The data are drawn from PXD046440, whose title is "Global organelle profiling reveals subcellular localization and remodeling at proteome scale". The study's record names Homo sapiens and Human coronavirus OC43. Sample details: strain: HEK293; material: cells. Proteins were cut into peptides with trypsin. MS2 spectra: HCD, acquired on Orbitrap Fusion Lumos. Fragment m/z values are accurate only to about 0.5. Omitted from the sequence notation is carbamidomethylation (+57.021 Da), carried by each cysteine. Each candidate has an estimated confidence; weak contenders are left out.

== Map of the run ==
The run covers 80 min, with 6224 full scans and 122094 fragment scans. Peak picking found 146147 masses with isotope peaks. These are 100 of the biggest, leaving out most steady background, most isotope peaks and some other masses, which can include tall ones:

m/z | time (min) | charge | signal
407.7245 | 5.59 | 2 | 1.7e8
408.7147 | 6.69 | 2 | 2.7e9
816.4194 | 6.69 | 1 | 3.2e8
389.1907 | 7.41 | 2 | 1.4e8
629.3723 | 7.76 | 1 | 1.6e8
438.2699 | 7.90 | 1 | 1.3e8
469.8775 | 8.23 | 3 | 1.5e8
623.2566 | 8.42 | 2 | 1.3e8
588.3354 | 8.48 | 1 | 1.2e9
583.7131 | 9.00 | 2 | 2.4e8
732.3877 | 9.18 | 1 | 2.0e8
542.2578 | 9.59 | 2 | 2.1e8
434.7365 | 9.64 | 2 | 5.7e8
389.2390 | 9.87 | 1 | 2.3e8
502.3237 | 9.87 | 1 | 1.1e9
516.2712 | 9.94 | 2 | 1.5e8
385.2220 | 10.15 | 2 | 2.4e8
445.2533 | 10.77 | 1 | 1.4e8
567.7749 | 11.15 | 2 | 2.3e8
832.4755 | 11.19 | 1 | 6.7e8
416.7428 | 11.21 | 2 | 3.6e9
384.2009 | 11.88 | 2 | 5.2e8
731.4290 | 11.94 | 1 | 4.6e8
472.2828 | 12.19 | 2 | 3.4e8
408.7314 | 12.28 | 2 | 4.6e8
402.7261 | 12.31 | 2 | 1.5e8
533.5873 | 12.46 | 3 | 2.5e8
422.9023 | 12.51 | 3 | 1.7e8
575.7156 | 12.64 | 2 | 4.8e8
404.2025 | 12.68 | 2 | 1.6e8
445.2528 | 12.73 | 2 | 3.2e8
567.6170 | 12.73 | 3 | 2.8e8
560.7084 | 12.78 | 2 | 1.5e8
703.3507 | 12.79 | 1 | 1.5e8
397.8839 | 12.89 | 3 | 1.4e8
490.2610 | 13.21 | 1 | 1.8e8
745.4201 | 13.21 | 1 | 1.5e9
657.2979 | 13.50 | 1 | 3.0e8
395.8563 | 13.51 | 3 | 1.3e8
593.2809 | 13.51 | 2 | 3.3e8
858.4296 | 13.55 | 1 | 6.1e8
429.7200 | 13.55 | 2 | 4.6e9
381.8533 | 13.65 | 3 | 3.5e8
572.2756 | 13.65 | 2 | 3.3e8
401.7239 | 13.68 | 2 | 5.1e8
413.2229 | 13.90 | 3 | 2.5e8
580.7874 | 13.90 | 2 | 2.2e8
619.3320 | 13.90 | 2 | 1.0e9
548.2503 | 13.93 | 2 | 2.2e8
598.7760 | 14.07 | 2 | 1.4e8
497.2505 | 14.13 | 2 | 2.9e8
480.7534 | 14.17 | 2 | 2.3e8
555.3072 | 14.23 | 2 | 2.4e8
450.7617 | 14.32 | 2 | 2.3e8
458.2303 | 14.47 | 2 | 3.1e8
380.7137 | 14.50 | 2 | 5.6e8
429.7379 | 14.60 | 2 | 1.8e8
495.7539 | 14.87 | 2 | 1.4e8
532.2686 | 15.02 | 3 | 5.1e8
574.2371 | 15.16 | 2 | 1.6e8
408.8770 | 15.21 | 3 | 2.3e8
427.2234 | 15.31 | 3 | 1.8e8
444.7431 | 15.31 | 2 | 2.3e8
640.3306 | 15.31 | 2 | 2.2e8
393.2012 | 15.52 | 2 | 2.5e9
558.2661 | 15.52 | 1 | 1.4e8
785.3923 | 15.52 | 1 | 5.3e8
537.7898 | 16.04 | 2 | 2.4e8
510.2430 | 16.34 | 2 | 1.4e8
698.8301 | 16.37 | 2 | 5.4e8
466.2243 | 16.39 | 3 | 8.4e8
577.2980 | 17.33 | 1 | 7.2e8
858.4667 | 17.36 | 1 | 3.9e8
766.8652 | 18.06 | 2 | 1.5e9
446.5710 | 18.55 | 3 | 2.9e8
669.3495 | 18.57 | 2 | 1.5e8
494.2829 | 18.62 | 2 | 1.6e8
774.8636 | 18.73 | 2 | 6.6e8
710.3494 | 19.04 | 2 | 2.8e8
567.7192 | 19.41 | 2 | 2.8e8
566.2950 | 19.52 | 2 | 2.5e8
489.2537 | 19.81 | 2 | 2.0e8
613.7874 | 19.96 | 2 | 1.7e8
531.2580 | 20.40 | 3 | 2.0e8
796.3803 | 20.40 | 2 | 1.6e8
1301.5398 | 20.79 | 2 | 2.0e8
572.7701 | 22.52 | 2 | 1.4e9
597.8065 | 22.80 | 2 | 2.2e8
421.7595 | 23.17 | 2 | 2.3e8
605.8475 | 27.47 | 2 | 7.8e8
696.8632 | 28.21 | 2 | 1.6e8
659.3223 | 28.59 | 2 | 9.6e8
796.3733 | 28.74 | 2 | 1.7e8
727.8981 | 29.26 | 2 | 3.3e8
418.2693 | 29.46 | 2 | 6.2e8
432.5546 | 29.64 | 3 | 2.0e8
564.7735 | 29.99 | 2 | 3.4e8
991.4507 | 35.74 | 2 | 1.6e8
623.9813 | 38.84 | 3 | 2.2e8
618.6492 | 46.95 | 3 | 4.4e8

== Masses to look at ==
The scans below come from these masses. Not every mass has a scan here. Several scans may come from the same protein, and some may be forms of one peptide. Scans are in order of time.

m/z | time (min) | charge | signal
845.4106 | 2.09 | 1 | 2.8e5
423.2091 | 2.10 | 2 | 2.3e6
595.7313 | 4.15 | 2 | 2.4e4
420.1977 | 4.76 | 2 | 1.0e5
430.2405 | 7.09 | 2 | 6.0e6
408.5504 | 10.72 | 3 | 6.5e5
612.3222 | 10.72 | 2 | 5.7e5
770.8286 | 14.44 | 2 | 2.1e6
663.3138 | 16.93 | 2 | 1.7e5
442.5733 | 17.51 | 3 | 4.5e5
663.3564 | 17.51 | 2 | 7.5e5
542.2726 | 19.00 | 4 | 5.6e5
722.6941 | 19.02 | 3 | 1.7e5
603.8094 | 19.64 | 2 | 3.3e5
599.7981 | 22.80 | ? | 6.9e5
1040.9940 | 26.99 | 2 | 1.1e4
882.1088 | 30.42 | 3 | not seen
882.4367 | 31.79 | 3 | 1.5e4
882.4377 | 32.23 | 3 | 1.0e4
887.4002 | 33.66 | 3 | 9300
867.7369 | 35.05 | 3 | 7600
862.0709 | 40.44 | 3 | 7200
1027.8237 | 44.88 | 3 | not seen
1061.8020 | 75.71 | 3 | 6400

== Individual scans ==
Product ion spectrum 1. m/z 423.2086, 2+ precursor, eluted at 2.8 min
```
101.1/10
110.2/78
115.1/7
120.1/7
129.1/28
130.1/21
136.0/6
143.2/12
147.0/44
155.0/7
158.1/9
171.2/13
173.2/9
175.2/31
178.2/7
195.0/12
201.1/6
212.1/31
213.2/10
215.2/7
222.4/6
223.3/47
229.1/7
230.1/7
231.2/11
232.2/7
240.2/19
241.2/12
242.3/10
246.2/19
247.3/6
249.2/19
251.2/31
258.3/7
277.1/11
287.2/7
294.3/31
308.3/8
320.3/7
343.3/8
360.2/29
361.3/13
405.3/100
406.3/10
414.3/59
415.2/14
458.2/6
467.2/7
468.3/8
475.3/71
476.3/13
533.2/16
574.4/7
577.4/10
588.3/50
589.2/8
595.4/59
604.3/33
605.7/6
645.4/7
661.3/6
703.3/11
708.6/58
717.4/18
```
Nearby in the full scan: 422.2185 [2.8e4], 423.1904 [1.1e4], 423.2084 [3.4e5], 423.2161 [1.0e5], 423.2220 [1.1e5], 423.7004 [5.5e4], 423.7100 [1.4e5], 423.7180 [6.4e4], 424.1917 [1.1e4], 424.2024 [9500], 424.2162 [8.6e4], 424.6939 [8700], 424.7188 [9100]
Best candidate: QEIDNAR
P(correct): 0.99
Source protein: Homer protein homolog 1 (HOMER1, Q86YM7)
Peak identities:
- 475.3: y4
- 414.3: p-18(2+)
- 588.3: y5
- 175.2: y1
- 360.2: y3
- 240.2: b2-18
- 246.2: y2
- 717.4: y6
- 476.3: y4+i
- 101.1: a1
- 158.1: y1-17
- 343.3: a3
- 589.2: y5+i
- 468.3: b4-18

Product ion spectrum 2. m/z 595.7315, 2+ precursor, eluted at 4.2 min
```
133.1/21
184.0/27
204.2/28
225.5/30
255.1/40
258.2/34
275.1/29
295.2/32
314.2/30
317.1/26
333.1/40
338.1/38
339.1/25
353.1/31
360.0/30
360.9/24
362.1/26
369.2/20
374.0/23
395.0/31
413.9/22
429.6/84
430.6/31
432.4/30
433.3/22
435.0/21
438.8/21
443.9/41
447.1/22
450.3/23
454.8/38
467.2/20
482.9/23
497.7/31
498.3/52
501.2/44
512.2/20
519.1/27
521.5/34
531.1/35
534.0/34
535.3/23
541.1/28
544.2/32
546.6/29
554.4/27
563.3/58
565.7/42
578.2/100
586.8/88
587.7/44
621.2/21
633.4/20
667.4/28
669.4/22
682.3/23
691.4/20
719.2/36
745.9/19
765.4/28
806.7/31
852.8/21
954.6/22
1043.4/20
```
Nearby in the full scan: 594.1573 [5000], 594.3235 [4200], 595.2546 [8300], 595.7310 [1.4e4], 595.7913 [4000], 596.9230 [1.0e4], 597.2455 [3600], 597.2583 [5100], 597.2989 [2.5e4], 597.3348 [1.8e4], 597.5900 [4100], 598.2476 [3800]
Best candidate: CNSM(+15.99)QSEYR
P(correct): 0.90
Source protein: Syntaxin-4 (STX4, Q12846)
Peak identities:
- 586.8: p-18(2+)
- 338.1: y2
- 275.1: b2
- 554.4: y4
- 362.1: b3
- 682.3: y5
- 133.1: a1
- 467.2: y3

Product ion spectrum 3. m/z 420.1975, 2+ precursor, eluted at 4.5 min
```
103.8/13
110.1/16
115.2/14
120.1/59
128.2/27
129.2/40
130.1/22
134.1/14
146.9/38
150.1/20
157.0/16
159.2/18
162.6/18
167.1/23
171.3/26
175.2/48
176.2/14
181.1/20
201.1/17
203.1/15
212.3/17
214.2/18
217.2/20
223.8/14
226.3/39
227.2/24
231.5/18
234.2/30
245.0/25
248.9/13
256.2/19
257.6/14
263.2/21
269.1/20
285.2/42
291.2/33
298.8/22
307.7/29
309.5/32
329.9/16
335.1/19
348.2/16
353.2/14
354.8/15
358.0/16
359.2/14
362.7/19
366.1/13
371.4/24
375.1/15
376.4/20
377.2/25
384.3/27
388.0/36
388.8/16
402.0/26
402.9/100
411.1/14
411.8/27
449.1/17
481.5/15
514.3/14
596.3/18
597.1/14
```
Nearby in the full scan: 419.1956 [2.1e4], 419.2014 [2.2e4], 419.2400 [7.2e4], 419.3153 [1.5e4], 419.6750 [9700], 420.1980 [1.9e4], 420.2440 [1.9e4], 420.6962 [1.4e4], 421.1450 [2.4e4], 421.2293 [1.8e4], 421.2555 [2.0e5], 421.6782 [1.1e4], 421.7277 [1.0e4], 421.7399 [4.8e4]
Best candidate: QDFTNSK
P(correct): 0.95
Source protein: Mastermind-like protein 1 (MAML1, Q92585)
Peak identities:
- 120.1: immonium F
- 129.2: y1-18
- 146.9: y1
- 234.2: y2
- 596.3: y5
- 449.1: y4
- 348.2: y3
- 411.1: p-18(2+)

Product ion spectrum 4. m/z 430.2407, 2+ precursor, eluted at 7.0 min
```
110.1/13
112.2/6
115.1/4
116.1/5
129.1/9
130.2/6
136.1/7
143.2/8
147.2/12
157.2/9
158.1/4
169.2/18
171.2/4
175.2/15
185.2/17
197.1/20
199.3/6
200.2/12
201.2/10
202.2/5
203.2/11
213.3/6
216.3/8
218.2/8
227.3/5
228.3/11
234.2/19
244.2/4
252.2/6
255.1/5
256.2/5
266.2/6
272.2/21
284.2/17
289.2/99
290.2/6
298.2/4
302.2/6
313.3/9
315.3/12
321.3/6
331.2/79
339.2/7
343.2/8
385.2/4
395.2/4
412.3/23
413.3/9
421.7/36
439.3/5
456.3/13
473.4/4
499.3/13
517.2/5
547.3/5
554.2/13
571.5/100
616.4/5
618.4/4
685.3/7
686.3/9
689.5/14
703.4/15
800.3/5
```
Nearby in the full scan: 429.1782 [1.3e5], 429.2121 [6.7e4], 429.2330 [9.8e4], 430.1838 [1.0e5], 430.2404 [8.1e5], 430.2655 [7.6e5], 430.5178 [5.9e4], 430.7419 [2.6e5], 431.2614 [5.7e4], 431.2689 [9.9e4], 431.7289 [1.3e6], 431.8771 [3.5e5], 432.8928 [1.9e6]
Best candidate: RSVLDNR
P(correct): 0.99
Source protein: Cytochrome c oxidase assembly factor 5 (COA5, Q86WW8)
Peak identities:
- 571.5: b5
- 289.2: y2
- 272.2: y2-17
- 175.2: y1
- 703.4: y6
- 499.3: y4-18
- 456.3: b4
- 315.3: a3
- 129.1: a1
- 157.2: y1-18
- 343.2: b3
- 216.3: a2
- 439.3: b4-17
- 517.2: y4
- 616.4: y5
- 227.3: b2-17
- 244.2: b2

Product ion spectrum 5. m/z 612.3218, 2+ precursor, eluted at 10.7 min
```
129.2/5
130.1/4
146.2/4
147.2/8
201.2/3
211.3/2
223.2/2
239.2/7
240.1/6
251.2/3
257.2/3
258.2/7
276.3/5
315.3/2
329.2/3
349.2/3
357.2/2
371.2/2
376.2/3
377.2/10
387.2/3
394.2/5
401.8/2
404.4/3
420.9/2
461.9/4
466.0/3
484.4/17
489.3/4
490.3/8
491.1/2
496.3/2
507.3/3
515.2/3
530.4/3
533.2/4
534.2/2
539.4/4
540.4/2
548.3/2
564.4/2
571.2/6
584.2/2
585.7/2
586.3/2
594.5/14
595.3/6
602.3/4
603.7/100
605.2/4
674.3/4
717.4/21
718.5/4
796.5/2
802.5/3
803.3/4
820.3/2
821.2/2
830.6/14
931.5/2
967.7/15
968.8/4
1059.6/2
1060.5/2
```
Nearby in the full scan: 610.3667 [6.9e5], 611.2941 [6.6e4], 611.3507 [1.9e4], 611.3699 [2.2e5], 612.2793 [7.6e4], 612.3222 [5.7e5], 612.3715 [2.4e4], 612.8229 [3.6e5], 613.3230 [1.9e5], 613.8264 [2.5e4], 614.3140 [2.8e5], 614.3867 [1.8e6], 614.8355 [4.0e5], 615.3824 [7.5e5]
Best candidate: QQHLLAEQEK
P(correct): 0.99
Source protein: Mastermind-like protein 1 (MAML1, Q92585)
Peak identities:
- 603.7: p-18(2+)
- 717.4: y6
- 484.4: y8(2+)
- 967.7: y8
- 830.6: y7
- 377.2: b3-17
- 147.2: y1
- 490.3: b4-17
- 239.2: b2-18
- 258.2: y2-18
- 129.2: y1-18
- 394.2: b3
- 276.3: y2
- 533.2: y4
- 489.3: b4-18
- 968.8: y8+i
- 674.3: b6-17
- 718.5: y6+i
- 602.3: b5-18
- 802.5: b7-18
- 387.2: y3-17
- 515.2: y4-18
- 376.2: b3-18
- 507.3: b4
- 257.2: b2
- 820.3: b7
- 1060.5: b9-17
- 931.5: b8-17
- 534.2: y4+i
- 1059.6: b9-18
- 586.3: y5-18
- 491.1: b4-17+i

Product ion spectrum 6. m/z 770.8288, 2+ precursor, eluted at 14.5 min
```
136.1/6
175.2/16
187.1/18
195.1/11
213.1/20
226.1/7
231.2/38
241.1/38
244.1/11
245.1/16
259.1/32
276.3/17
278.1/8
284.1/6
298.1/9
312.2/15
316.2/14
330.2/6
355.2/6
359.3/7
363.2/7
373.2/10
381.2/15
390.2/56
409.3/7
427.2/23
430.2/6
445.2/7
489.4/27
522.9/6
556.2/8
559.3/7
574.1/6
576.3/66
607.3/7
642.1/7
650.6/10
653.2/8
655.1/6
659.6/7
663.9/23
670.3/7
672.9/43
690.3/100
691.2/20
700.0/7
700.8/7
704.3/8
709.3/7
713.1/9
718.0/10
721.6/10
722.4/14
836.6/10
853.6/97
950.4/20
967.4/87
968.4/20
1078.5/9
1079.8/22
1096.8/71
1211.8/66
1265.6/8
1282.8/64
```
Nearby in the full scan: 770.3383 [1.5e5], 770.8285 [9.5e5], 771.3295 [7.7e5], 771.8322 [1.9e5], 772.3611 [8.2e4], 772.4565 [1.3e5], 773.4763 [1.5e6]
Best candidate: EEADENYNSVNTR
P(correct): 0.99
Source protein: Syntaxin-4 (STX4, Q12846)
Peak identities:
- 690.3: y6
- 853.6: y7
- 967.4: y8
- 1096.8: y9
- 1211.8: y10
- 576.3: y5
- 1282.8: y11
- 390.2: y3
- 241.1: b2-18
- 231.2: a2
- 259.1: b2
- 489.4: y4
- 427.2: b4-18
- 968.4: y8+i
- 950.4: y8-17
- 691.2: y6+i
- 276.3: y2
- 175.2: y1
- 312.2: b3-18
- 373.2: y3-17
- 836.6: y7-17
- 1078.5: y9-18
- 1265.6: b11
- 556.2: b5-18
- 445.2: b4
- 670.3: b6-18
- 559.3: y5-17
- 642.1: y11(2+)
- 136.1: immonium Y
- 330.2: b3
- 574.1: b5

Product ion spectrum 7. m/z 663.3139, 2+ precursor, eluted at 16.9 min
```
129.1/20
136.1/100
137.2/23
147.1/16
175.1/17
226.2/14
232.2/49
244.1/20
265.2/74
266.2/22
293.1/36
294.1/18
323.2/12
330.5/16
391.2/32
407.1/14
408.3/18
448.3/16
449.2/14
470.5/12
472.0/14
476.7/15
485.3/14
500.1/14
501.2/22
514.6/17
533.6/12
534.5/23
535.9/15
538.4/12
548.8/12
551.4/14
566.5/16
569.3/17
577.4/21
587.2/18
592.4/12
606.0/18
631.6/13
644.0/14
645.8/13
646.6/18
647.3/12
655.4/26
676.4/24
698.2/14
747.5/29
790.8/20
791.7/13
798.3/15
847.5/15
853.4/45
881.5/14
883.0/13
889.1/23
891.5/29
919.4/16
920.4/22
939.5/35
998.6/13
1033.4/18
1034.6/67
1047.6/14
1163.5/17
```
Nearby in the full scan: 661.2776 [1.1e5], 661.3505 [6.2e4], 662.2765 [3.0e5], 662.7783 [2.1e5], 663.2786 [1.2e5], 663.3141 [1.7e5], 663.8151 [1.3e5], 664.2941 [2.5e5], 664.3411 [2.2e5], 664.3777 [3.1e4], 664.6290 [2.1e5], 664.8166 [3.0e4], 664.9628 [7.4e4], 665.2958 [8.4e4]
Best candidate: YENENVETVTK
P(correct): 0.99
Source protein: Keratin-like protein KRT222 (KRT222, Q8N1A0) (or a close relative)
Peak identities:
- 265.2: a2
- 293.1: b2
- 676.4: y6
- 577.4: y5
- 129.1: y1-18
- 1033.4: y9
- 448.3: y4
- 919.4: y8
- 147.1: y1
- 407.1: b3

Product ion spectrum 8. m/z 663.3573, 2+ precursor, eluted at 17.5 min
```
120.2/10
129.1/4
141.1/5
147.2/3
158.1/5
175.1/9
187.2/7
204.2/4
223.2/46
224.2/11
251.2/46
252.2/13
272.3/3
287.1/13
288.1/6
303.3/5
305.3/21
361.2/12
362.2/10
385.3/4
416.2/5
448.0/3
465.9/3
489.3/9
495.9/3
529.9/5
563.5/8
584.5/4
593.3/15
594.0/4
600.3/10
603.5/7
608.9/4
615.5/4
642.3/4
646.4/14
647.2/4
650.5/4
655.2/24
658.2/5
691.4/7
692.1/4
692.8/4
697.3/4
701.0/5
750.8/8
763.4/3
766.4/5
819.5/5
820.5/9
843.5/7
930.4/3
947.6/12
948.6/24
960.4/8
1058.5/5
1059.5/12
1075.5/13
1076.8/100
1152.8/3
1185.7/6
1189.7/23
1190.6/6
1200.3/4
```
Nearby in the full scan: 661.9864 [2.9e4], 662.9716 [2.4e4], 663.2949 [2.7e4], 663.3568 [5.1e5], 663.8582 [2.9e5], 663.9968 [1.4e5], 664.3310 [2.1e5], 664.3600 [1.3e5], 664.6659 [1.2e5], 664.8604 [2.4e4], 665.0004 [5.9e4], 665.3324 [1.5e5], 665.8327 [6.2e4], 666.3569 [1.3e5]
Best candidate: HLQQQQFLQR
P(correct): 0.99
Source protein: Mastermind-like protein 1 (MAML1, Q92585)
Peak identities:
- 223.2: a2
- 251.2: b2
- 655.2: p-17(2+)
- 1075.5: y8
- 361.2: b3-18
- 947.6: y7
- 120.2: immonium F
- 175.1: y1
- 489.3: b4-18
- 563.5: y4
- 691.4: y5
- 416.2: y3
- 819.5: y6
- 303.3: y2
- 763.4: b6

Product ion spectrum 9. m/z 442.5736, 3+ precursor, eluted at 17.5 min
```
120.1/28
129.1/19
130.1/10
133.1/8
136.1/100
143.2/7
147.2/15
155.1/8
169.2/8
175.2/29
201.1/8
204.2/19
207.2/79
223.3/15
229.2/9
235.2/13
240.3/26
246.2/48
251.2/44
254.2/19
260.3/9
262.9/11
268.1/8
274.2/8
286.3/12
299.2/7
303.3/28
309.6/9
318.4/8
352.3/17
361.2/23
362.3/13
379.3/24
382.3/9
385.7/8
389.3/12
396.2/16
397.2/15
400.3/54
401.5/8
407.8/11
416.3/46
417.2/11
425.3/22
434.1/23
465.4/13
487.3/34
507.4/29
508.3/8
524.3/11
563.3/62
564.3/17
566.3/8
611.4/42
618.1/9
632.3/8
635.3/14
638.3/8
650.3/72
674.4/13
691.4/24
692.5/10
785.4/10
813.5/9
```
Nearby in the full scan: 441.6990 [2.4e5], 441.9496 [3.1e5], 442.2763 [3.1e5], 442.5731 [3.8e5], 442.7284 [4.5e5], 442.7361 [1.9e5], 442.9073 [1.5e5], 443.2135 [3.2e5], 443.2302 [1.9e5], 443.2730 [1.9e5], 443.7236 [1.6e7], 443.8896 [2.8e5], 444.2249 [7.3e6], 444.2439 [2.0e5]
Same neutral mass as scan 8, in a different charge state and at about the same time. The peaks in common include scan 8's b2, y1, y2, y3, y4 and y5.
Best candidate: HLQQQQFLQR
P(correct): 0.99
Source protein: Mastermind-like protein 1 (MAML1, Q92585)
Peak identities:
- 563.3: y4
- 416.3: y3
- 251.2: b2
- 175.2: y1
- 507.4: b4
- 120.1: immonium F
- 303.3: y2
- 379.3: b3
- 691.4: y5
- 361.2: b3-18
- 254.2: b4(2+)
- 564.3: y4+i
- 223.3: a2
- 635.3: b5
- 417.2: y3+i
- 692.5: y5+i
- 382.3: b6(2+)
- 318.4: b5(2+)
- 508.3: b4+i

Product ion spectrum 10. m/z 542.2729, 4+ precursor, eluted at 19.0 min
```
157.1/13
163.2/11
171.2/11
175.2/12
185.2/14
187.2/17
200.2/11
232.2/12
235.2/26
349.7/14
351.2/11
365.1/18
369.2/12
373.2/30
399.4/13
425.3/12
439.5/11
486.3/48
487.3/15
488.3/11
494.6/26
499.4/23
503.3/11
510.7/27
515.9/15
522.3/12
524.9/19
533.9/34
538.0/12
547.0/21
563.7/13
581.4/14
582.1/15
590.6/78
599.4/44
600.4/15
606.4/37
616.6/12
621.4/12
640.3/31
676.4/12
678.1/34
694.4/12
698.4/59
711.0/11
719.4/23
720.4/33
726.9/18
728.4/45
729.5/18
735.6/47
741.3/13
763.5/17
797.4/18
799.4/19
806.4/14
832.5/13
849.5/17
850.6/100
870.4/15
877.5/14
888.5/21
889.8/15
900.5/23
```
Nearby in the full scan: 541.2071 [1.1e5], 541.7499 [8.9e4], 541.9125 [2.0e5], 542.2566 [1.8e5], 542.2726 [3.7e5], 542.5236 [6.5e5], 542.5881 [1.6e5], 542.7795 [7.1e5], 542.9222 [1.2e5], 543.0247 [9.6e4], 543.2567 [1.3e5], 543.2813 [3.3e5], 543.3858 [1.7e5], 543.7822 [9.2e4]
Best candidate: RVTELECVSSQANAVHTHK
P(correct): 0.99
Source protein: Homer protein homolog 1 (HOMER1, Q86YM7)
Peak identities:
- 590.6: y11(2+)
- 486.3: b4
- 728.4: b6
- 599.4: b5
- 640.3: y12(2+)
- 888.5: b7
- 547.0: y10(2+)
- 729.5: b6+i
- 870.4: b7-18
- 600.4: b5+i
- 487.3: b4+i
- 877.5: y8
- 806.4: y7
- 522.3: y4
- 621.4: y5
- 503.3: y9(2+)

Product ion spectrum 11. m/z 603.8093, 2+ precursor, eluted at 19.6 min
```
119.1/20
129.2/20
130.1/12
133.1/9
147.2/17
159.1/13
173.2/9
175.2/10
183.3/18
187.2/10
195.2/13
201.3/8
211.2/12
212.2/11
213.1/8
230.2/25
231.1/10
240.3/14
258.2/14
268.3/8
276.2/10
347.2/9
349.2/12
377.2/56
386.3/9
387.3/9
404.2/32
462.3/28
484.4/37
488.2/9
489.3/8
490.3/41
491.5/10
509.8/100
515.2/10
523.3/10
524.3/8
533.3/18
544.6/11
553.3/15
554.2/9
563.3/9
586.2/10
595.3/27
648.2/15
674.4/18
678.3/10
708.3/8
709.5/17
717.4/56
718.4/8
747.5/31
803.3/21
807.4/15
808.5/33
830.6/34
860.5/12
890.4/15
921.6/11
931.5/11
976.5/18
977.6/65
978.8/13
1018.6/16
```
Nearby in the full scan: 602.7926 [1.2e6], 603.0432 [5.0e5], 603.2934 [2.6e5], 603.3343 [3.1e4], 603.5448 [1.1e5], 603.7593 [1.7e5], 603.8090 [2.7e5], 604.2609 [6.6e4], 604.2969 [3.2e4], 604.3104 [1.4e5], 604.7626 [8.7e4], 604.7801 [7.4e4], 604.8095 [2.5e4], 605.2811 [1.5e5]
Relative to scan 5, the neutral mass is about 17.03 Da lighter. The peaks in common include scan 5's y1, y2, y4, y6, y7 and y8(2+). Moved by the same mass: that scan's b2 to 240.3, b3 to 377.2, b4 to 490.3.
Best candidate: (-17.03)-QQHLLAEQEK
P(correct): 0.99
Source protein: Mastermind-like protein 1 (MAML1, Q92585)
Peak identities:
- 717.4: y6
- 377.2: b3
- 490.3: b4
- 484.4: y8(2+)
- 830.6: y7
- 404.2: y3
- 462.3: a4
- 129.2: y1-18
- 533.3: y4
- 674.4: b6
- 147.2: y1
- 240.3: b2
- 349.2: a3
- 931.5: b8
- 276.2: y2
- 387.3: y3-17
- 386.3: y3-18
- 718.4: y6+i

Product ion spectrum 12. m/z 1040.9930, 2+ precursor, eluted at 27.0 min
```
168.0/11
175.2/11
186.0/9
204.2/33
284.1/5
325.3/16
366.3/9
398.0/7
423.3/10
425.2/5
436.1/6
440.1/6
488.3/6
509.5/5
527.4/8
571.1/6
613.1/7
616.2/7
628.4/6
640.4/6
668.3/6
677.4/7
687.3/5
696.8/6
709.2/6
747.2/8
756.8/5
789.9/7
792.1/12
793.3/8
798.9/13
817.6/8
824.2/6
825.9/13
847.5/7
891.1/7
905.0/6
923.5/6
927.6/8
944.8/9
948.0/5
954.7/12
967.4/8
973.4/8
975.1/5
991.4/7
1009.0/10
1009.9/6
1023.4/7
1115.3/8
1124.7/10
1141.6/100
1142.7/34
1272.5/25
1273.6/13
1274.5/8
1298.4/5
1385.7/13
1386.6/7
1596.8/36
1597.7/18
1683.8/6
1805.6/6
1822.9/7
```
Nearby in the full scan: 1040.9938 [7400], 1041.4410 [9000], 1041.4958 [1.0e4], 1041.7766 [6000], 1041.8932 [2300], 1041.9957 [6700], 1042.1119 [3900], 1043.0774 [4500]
Best candidate: ADNPSPNLMPASAQAQNAQR
P(correct): 0.99
Source protein: Mastermind-like protein 1 (MAML1, Q92585)
Peak identities:
- 1141.6: y11
- 1596.8: y15
- 1142.7: y11+i
- 1272.5: y12
- 1597.7: y15+i
- 1273.6: y12+i
- 798.9: y15(2+)
- 1385.7: y13
- 175.2: y1
- 973.4: y9
- 789.9: y15-18(2+)
- 891.1: y17(2+)
- 1386.6: y13+i
- 616.2: y5
- 398.0: b4
- 923.5: b9-17
- 668.3: a7
- 1683.8: y16
- 488.3: y4
- 687.3: y6
- 284.1: b3-17
- 948.0: y18(2+)

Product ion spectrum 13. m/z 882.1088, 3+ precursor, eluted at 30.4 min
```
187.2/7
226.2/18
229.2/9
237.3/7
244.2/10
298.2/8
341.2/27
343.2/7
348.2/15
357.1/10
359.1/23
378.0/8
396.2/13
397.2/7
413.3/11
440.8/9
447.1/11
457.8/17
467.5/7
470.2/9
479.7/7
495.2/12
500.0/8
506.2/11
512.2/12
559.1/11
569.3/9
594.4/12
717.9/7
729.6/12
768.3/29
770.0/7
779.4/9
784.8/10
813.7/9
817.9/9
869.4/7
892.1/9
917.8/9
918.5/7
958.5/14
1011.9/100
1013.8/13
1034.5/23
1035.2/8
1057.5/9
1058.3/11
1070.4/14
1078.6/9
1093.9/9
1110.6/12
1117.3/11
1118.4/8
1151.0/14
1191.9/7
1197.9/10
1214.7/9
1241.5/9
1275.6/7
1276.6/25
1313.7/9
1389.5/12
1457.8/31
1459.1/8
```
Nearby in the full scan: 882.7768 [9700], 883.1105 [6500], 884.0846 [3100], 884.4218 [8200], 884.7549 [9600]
Best candidate: ENDMSPSNNVVPIHVPPTTENKPK
P(correct): 0.90
Source protein: Ras-related protein Rab-11A (RAB11A, P62491)
Peak identities:
- 1011.9: y9
- 1457.8: y13
- 768.3: b14(2+)
- 1034.5: y19(2+)
- 359.1: b3
- 226.2: y2-18 or b2-18
- 457.8: y8(2+)
- 1070.4: b10-18
- 594.4: b11(2+)
- 1110.6: y10
- 729.6: y13(2+)
- 506.2: y9(2+)
- 559.1: b5-18
- 244.2: y2 or b2
- 1078.6: y20(2+)
- 779.4: y14(2+)
- 770.0: y14-18(2+)

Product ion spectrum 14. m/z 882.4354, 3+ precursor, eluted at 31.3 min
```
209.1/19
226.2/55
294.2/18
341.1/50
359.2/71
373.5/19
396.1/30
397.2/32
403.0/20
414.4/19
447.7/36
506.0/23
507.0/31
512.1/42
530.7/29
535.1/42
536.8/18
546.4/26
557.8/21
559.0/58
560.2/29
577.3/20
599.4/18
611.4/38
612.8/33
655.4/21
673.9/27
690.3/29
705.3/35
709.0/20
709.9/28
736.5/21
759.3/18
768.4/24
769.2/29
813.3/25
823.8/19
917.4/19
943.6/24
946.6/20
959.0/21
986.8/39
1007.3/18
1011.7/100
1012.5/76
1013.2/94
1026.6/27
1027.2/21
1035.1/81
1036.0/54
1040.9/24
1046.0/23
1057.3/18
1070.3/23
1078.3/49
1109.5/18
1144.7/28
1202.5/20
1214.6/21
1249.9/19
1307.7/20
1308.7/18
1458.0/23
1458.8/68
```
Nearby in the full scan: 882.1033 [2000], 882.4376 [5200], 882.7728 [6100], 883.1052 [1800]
Best candidate: ENDMSPSNNVVPIHVPPTTEN(+0.98)KPK
P(correct): 0.45
Could also be: ENDMSPSNN(+0.98)VVPIHVPPTTENKPK, probability 0.05; ENDMSPSN(+0.98)NVVPIHVPPTTENKPK, probability 0.05; other, probability 0.45
The fragments leave the site open.
Source protein: Ras-related protein Rab-11A (RAB11A, P62491), if the peptide is right
Peak identities (best match):
- 1035.1: y19(2+)
- 359.2: b3
- 1458.8: y13
- 226.2: y2-18
- 341.1: b3-18
- 986.8: y18(2+)
- 507.0: y9(2+)
- 690.3: b13-18(2+) or y19(3+)
- 577.3: b5
- 1249.9: y23-18(2+) or b23(2+)
- 599.4: y5-17

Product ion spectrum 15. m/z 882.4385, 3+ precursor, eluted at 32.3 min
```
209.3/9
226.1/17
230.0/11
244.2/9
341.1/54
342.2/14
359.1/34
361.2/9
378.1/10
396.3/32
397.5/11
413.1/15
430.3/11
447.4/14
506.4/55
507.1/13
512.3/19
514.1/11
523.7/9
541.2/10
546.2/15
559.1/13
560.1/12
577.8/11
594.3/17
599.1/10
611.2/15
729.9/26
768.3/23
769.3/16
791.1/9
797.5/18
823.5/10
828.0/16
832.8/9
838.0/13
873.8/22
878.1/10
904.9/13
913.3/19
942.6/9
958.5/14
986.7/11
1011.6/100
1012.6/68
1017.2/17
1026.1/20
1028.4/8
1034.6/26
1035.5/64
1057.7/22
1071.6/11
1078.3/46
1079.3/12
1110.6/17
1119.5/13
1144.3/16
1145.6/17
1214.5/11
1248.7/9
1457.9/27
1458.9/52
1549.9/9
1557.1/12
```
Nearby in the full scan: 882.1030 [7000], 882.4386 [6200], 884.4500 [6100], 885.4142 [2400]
Best candidate: ENDMSPSNNVVPIHVPPTTENKPK with an M+1 precursor
P(correct): 0.80
Could also be: other, probability 0.20
Source protein: Ras-related protein Rab-11A (RAB11A, P62491), if the peptide is right
Peak identities:
- 1011.6: y9
- 1012.6: y9+i
- 506.4: y9(2+)
- 341.1: b3-18
- 1078.3: y20(2+)
- 359.1: b3
- 1457.9: y13
- 729.9: y13(2+)
- 1034.6: y19(2+)
- 768.3: b14(2+)
- 1110.6: y10
- 226.1: b2-18 or y2-18
- 559.1: b5-18
- 244.2: y2 or b2
- 942.6: y17(2+)

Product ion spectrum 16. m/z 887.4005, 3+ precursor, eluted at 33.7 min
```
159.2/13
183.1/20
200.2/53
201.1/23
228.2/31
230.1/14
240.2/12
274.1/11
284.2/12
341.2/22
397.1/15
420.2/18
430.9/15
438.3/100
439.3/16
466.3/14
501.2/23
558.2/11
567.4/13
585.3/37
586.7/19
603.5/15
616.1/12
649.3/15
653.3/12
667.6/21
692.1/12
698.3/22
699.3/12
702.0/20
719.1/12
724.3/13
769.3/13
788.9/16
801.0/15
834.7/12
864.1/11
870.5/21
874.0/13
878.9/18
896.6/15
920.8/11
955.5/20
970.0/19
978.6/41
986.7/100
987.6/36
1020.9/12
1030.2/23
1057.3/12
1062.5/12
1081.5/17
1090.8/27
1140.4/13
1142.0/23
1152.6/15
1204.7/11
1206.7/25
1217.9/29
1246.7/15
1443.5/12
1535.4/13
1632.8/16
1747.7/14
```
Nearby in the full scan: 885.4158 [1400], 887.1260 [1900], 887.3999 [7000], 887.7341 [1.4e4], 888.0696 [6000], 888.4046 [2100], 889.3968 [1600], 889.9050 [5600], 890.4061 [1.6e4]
Best candidate: NLDSATSPQNGDQQNGYGDLFPGHK
P(correct): 0.99
Source protein: Mastermind-like protein 1 (MAML1, Q92585)
Peak identities:
- 986.7: y18(2+)
- 438.3: y4
- 200.2: a2
- 585.3: y5
- 228.2: b2
- 1030.2: y19(2+)
- 501.2: b5
- 341.2: y3
- 698.3: y6
- 870.5: y8
- 420.2: y4-18
- 1632.8: y15
- 439.3: y4+i
- 567.4: y5-18
- 769.3: b8-17
- 874.0: y16(2+)
- 699.3: y6+i
- 284.2: y2
- 1204.7: y11

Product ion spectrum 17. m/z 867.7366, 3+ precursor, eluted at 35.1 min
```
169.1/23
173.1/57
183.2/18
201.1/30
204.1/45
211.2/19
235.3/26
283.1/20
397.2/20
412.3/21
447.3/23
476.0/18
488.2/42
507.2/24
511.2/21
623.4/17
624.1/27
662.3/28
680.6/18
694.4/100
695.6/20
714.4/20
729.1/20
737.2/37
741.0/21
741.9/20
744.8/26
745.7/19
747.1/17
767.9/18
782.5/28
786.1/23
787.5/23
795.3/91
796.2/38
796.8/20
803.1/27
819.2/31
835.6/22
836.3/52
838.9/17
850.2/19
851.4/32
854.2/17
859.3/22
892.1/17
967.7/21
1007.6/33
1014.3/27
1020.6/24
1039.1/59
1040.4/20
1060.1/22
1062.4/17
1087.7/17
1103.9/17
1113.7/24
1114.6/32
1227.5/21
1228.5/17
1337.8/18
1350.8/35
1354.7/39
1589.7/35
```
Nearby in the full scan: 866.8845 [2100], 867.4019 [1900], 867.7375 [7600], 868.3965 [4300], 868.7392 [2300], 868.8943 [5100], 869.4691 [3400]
Best candidate: IPVSQPGM(+15.99)ADPHQLFDDTSSAQ(+0.98)SR
P(correct): 0.55
Could also be: other, probability 0.45
Source protein: Protein YIF1B (YIF1B, Q5BJH7), if the peptide is right
Peak identities:
- 795.3: y14(2+)
- 1039.1: y19(2+)
- 737.2: y7
- 1589.7: y14
- 1114.6: y10
- 662.3: b7-17
- 624.1: b12(2+)
- 744.8: b14(2+)
- 507.2: b5-18 or b10(2+)
- 1227.5: y11
- 397.2: b4
- 211.2: b2
- 183.2: a2
- 1228.5: y11+i
- 747.1: y13(2+)

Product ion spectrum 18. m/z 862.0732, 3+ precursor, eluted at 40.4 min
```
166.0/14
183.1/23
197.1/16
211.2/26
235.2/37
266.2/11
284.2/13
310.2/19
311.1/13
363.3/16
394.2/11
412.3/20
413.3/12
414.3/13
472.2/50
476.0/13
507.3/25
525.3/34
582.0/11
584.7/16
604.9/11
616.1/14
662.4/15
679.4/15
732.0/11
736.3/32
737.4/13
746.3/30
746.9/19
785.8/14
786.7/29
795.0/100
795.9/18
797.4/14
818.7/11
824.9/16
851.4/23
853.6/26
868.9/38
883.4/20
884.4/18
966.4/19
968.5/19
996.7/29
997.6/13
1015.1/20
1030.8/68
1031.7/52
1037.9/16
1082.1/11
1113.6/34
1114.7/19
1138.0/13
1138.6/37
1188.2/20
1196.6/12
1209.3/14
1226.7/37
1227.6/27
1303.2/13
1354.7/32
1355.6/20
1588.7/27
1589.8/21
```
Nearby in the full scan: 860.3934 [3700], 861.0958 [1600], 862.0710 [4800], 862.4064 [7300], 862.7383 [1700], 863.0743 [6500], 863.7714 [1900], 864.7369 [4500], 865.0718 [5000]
Best candidate: IPVSQPGMADPHQLFDDTSSAQSR
P(correct): 0.99
Source protein: Protein YIF1B (YIF1B, Q5BJH7)
Peak identities:
- 795.0: y14(2+)
- 1030.8: y19(2+)
- 1226.7: y11
- 525.3: b5
- 1113.6: y10
- 736.3: y7
- 1354.7: y12
- 746.3: y13(2+)
- 996.7: b10
- 1227.6: y11+i
- 1588.7: y14
- 211.2: b2
- 507.3: b5-18
- 851.4: y8
- 183.1: a2
- 1589.8: y14+i
- 1355.6: y12+i
- 310.2: b3
- 966.4: y9
- 1114.7: y10+i
- 968.5: a10
- 679.4: b7
- 662.4: b7-17
- 616.1: b12(2+)
- 737.4: y7+i
- 997.6: b10+i
- 1138.0: y21(2+)
- 1196.6: b23-18(2+)

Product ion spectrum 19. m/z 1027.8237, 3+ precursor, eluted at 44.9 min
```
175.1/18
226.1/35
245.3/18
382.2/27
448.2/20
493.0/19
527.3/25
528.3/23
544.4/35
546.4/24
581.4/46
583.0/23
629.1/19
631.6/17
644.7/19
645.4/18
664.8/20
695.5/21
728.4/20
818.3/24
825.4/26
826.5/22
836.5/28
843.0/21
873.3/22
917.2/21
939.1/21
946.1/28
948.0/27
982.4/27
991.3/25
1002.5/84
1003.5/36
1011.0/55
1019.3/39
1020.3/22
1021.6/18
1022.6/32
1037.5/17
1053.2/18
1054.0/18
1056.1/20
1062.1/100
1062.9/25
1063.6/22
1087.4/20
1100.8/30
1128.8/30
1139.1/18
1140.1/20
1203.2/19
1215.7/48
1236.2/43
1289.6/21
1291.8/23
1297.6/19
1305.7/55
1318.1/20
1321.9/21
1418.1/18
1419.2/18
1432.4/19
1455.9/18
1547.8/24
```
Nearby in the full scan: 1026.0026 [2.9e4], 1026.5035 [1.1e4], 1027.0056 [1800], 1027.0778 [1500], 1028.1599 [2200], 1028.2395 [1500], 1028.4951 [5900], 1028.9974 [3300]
Best candidate: VFPQAGN(+0.98)LMPMGPGHASVSSLPTNSGQQDR
P(correct): 0.20
Could also be: VFPQAGNLMPMGPGHASVSSLPTN(+0.98)SGQQDR, probability 0.15; VFPQ(+0.98)AGNLMPMGPGHASVSSLPTNSGQQDR, probability 0.15; VFPQAGNLMPMGPGHASVSSLPTNSGQQDR with an M+1 precursor, probability 0.10; other, probability 0.40
Source protein: Mastermind-like protein 1 (MAML1, Q92585), if the peptide is right
Peak identities (best match):
- 1062.1: y21(2+)
- 1002.5: y9
- 1305.7: y26(2+)
- 581.4: y17(3+)
- 1003.5: y9+i
- 946.1: y28(3+)
- 948.0: y19(2+)
- 546.4: y4
- 939.1: y19-18(2+)
- 1289.6: y12
- 1053.2: y21-18(2+)
- 1418.1: y28(2+)
- 645.4: y12(2+)
- 175.1: y1

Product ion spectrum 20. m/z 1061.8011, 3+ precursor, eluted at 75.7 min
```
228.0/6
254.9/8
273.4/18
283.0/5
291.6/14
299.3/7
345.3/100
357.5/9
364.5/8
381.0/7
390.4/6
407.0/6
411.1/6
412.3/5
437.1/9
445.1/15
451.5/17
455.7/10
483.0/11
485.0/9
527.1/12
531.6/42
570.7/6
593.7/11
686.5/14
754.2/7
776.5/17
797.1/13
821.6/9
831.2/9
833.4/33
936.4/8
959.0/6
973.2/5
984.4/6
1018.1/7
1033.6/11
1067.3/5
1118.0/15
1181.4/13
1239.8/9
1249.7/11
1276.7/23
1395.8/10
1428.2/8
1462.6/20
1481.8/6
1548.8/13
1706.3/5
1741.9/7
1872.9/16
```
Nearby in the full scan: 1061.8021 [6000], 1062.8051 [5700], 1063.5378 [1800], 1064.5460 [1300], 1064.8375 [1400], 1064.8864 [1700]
Best candidate: unknown

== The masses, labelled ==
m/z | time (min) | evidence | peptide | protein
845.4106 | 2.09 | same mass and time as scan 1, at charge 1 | QEIDNAR | HOMER1
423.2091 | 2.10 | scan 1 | QEIDNAR | HOMER1
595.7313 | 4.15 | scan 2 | CNSM(+15.99)QSEYR | STX4
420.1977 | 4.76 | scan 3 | QDFTNSK | MAML1
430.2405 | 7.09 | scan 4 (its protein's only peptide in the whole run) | RSVLDNR | COA5 (rests on one peptide)
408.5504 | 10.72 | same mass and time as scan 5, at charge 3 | QQHLLAEQEK | MAML1
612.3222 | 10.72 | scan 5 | QQHLLAEQEK | MAML1
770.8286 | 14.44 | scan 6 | EEADENYNSVNTR | STX4
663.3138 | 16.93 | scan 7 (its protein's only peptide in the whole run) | YENENVETVTK | KRT222 (or a close relative) (rests on one peptide)
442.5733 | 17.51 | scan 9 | HLQQQQFLQR | MAML1
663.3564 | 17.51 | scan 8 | HLQQQQFLQR | MAML1
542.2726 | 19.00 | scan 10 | RVTELECVSSQANAVHTHK | HOMER1
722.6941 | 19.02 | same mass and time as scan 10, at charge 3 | RVTELECVSSQANAVHTHK | HOMER1
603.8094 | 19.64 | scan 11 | (-17.03)-QQHLLAEQEK | MAML1
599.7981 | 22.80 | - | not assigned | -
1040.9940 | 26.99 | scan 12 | ADNPSPNLMPASAQAQNAQR | MAML1
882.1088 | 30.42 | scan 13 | ENDMSPSNNVVPIHVPPTTENKPK | RAB11A
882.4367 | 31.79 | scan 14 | ENDMSPSNNVVPIHVPPTTEN(+0.98)KPK (only a guess) | RAB11A, if the peptide is right
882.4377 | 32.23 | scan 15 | ENDMSPSNNVVPIHVPPTTENKPK with an M+1 precursor (uncertain) | RAB11A, if the peptide is right
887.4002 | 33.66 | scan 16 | NLDSATSPQNGDQQNGYGDLFPGHK | MAML1
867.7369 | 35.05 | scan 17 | IPVSQPGM(+15.99)ADPHQLFDDTSSAQ(+0.98)SR (uncertain) | YIF1B, if the peptide is right
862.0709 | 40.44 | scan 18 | IPVSQPGMADPHQLFDDTSSAQSR | YIF1B
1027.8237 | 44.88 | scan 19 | VFPQAGN(+0.98)LMPMGPGHASVSSLPTNSGQQDR (only a guess) | MAML1, if the peptide is right
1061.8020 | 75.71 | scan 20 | not assigned | -

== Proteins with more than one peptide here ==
- Scans 1 and 10: 2 peptides of Homer protein homolog 1 (HOMER1, Q86YM7). These scans cover residues 228-246 and 272-278 of its 354 residues.
- Scans 2 and 6: 2 peptides of Syntaxin-4 (STX4, Q12846). These scans cover residues 109-121 and 141-149 of its 297 residues.
- Scans 3, 5, 8, 9, 11, 12 and 16: 5 peptides of Mastermind-like protein 1 (MAML1, Q92585). These scans cover residues 114-138, 356-375, 457-463 and 640-659 of its 1016 residues. Scan 19 may belong here too.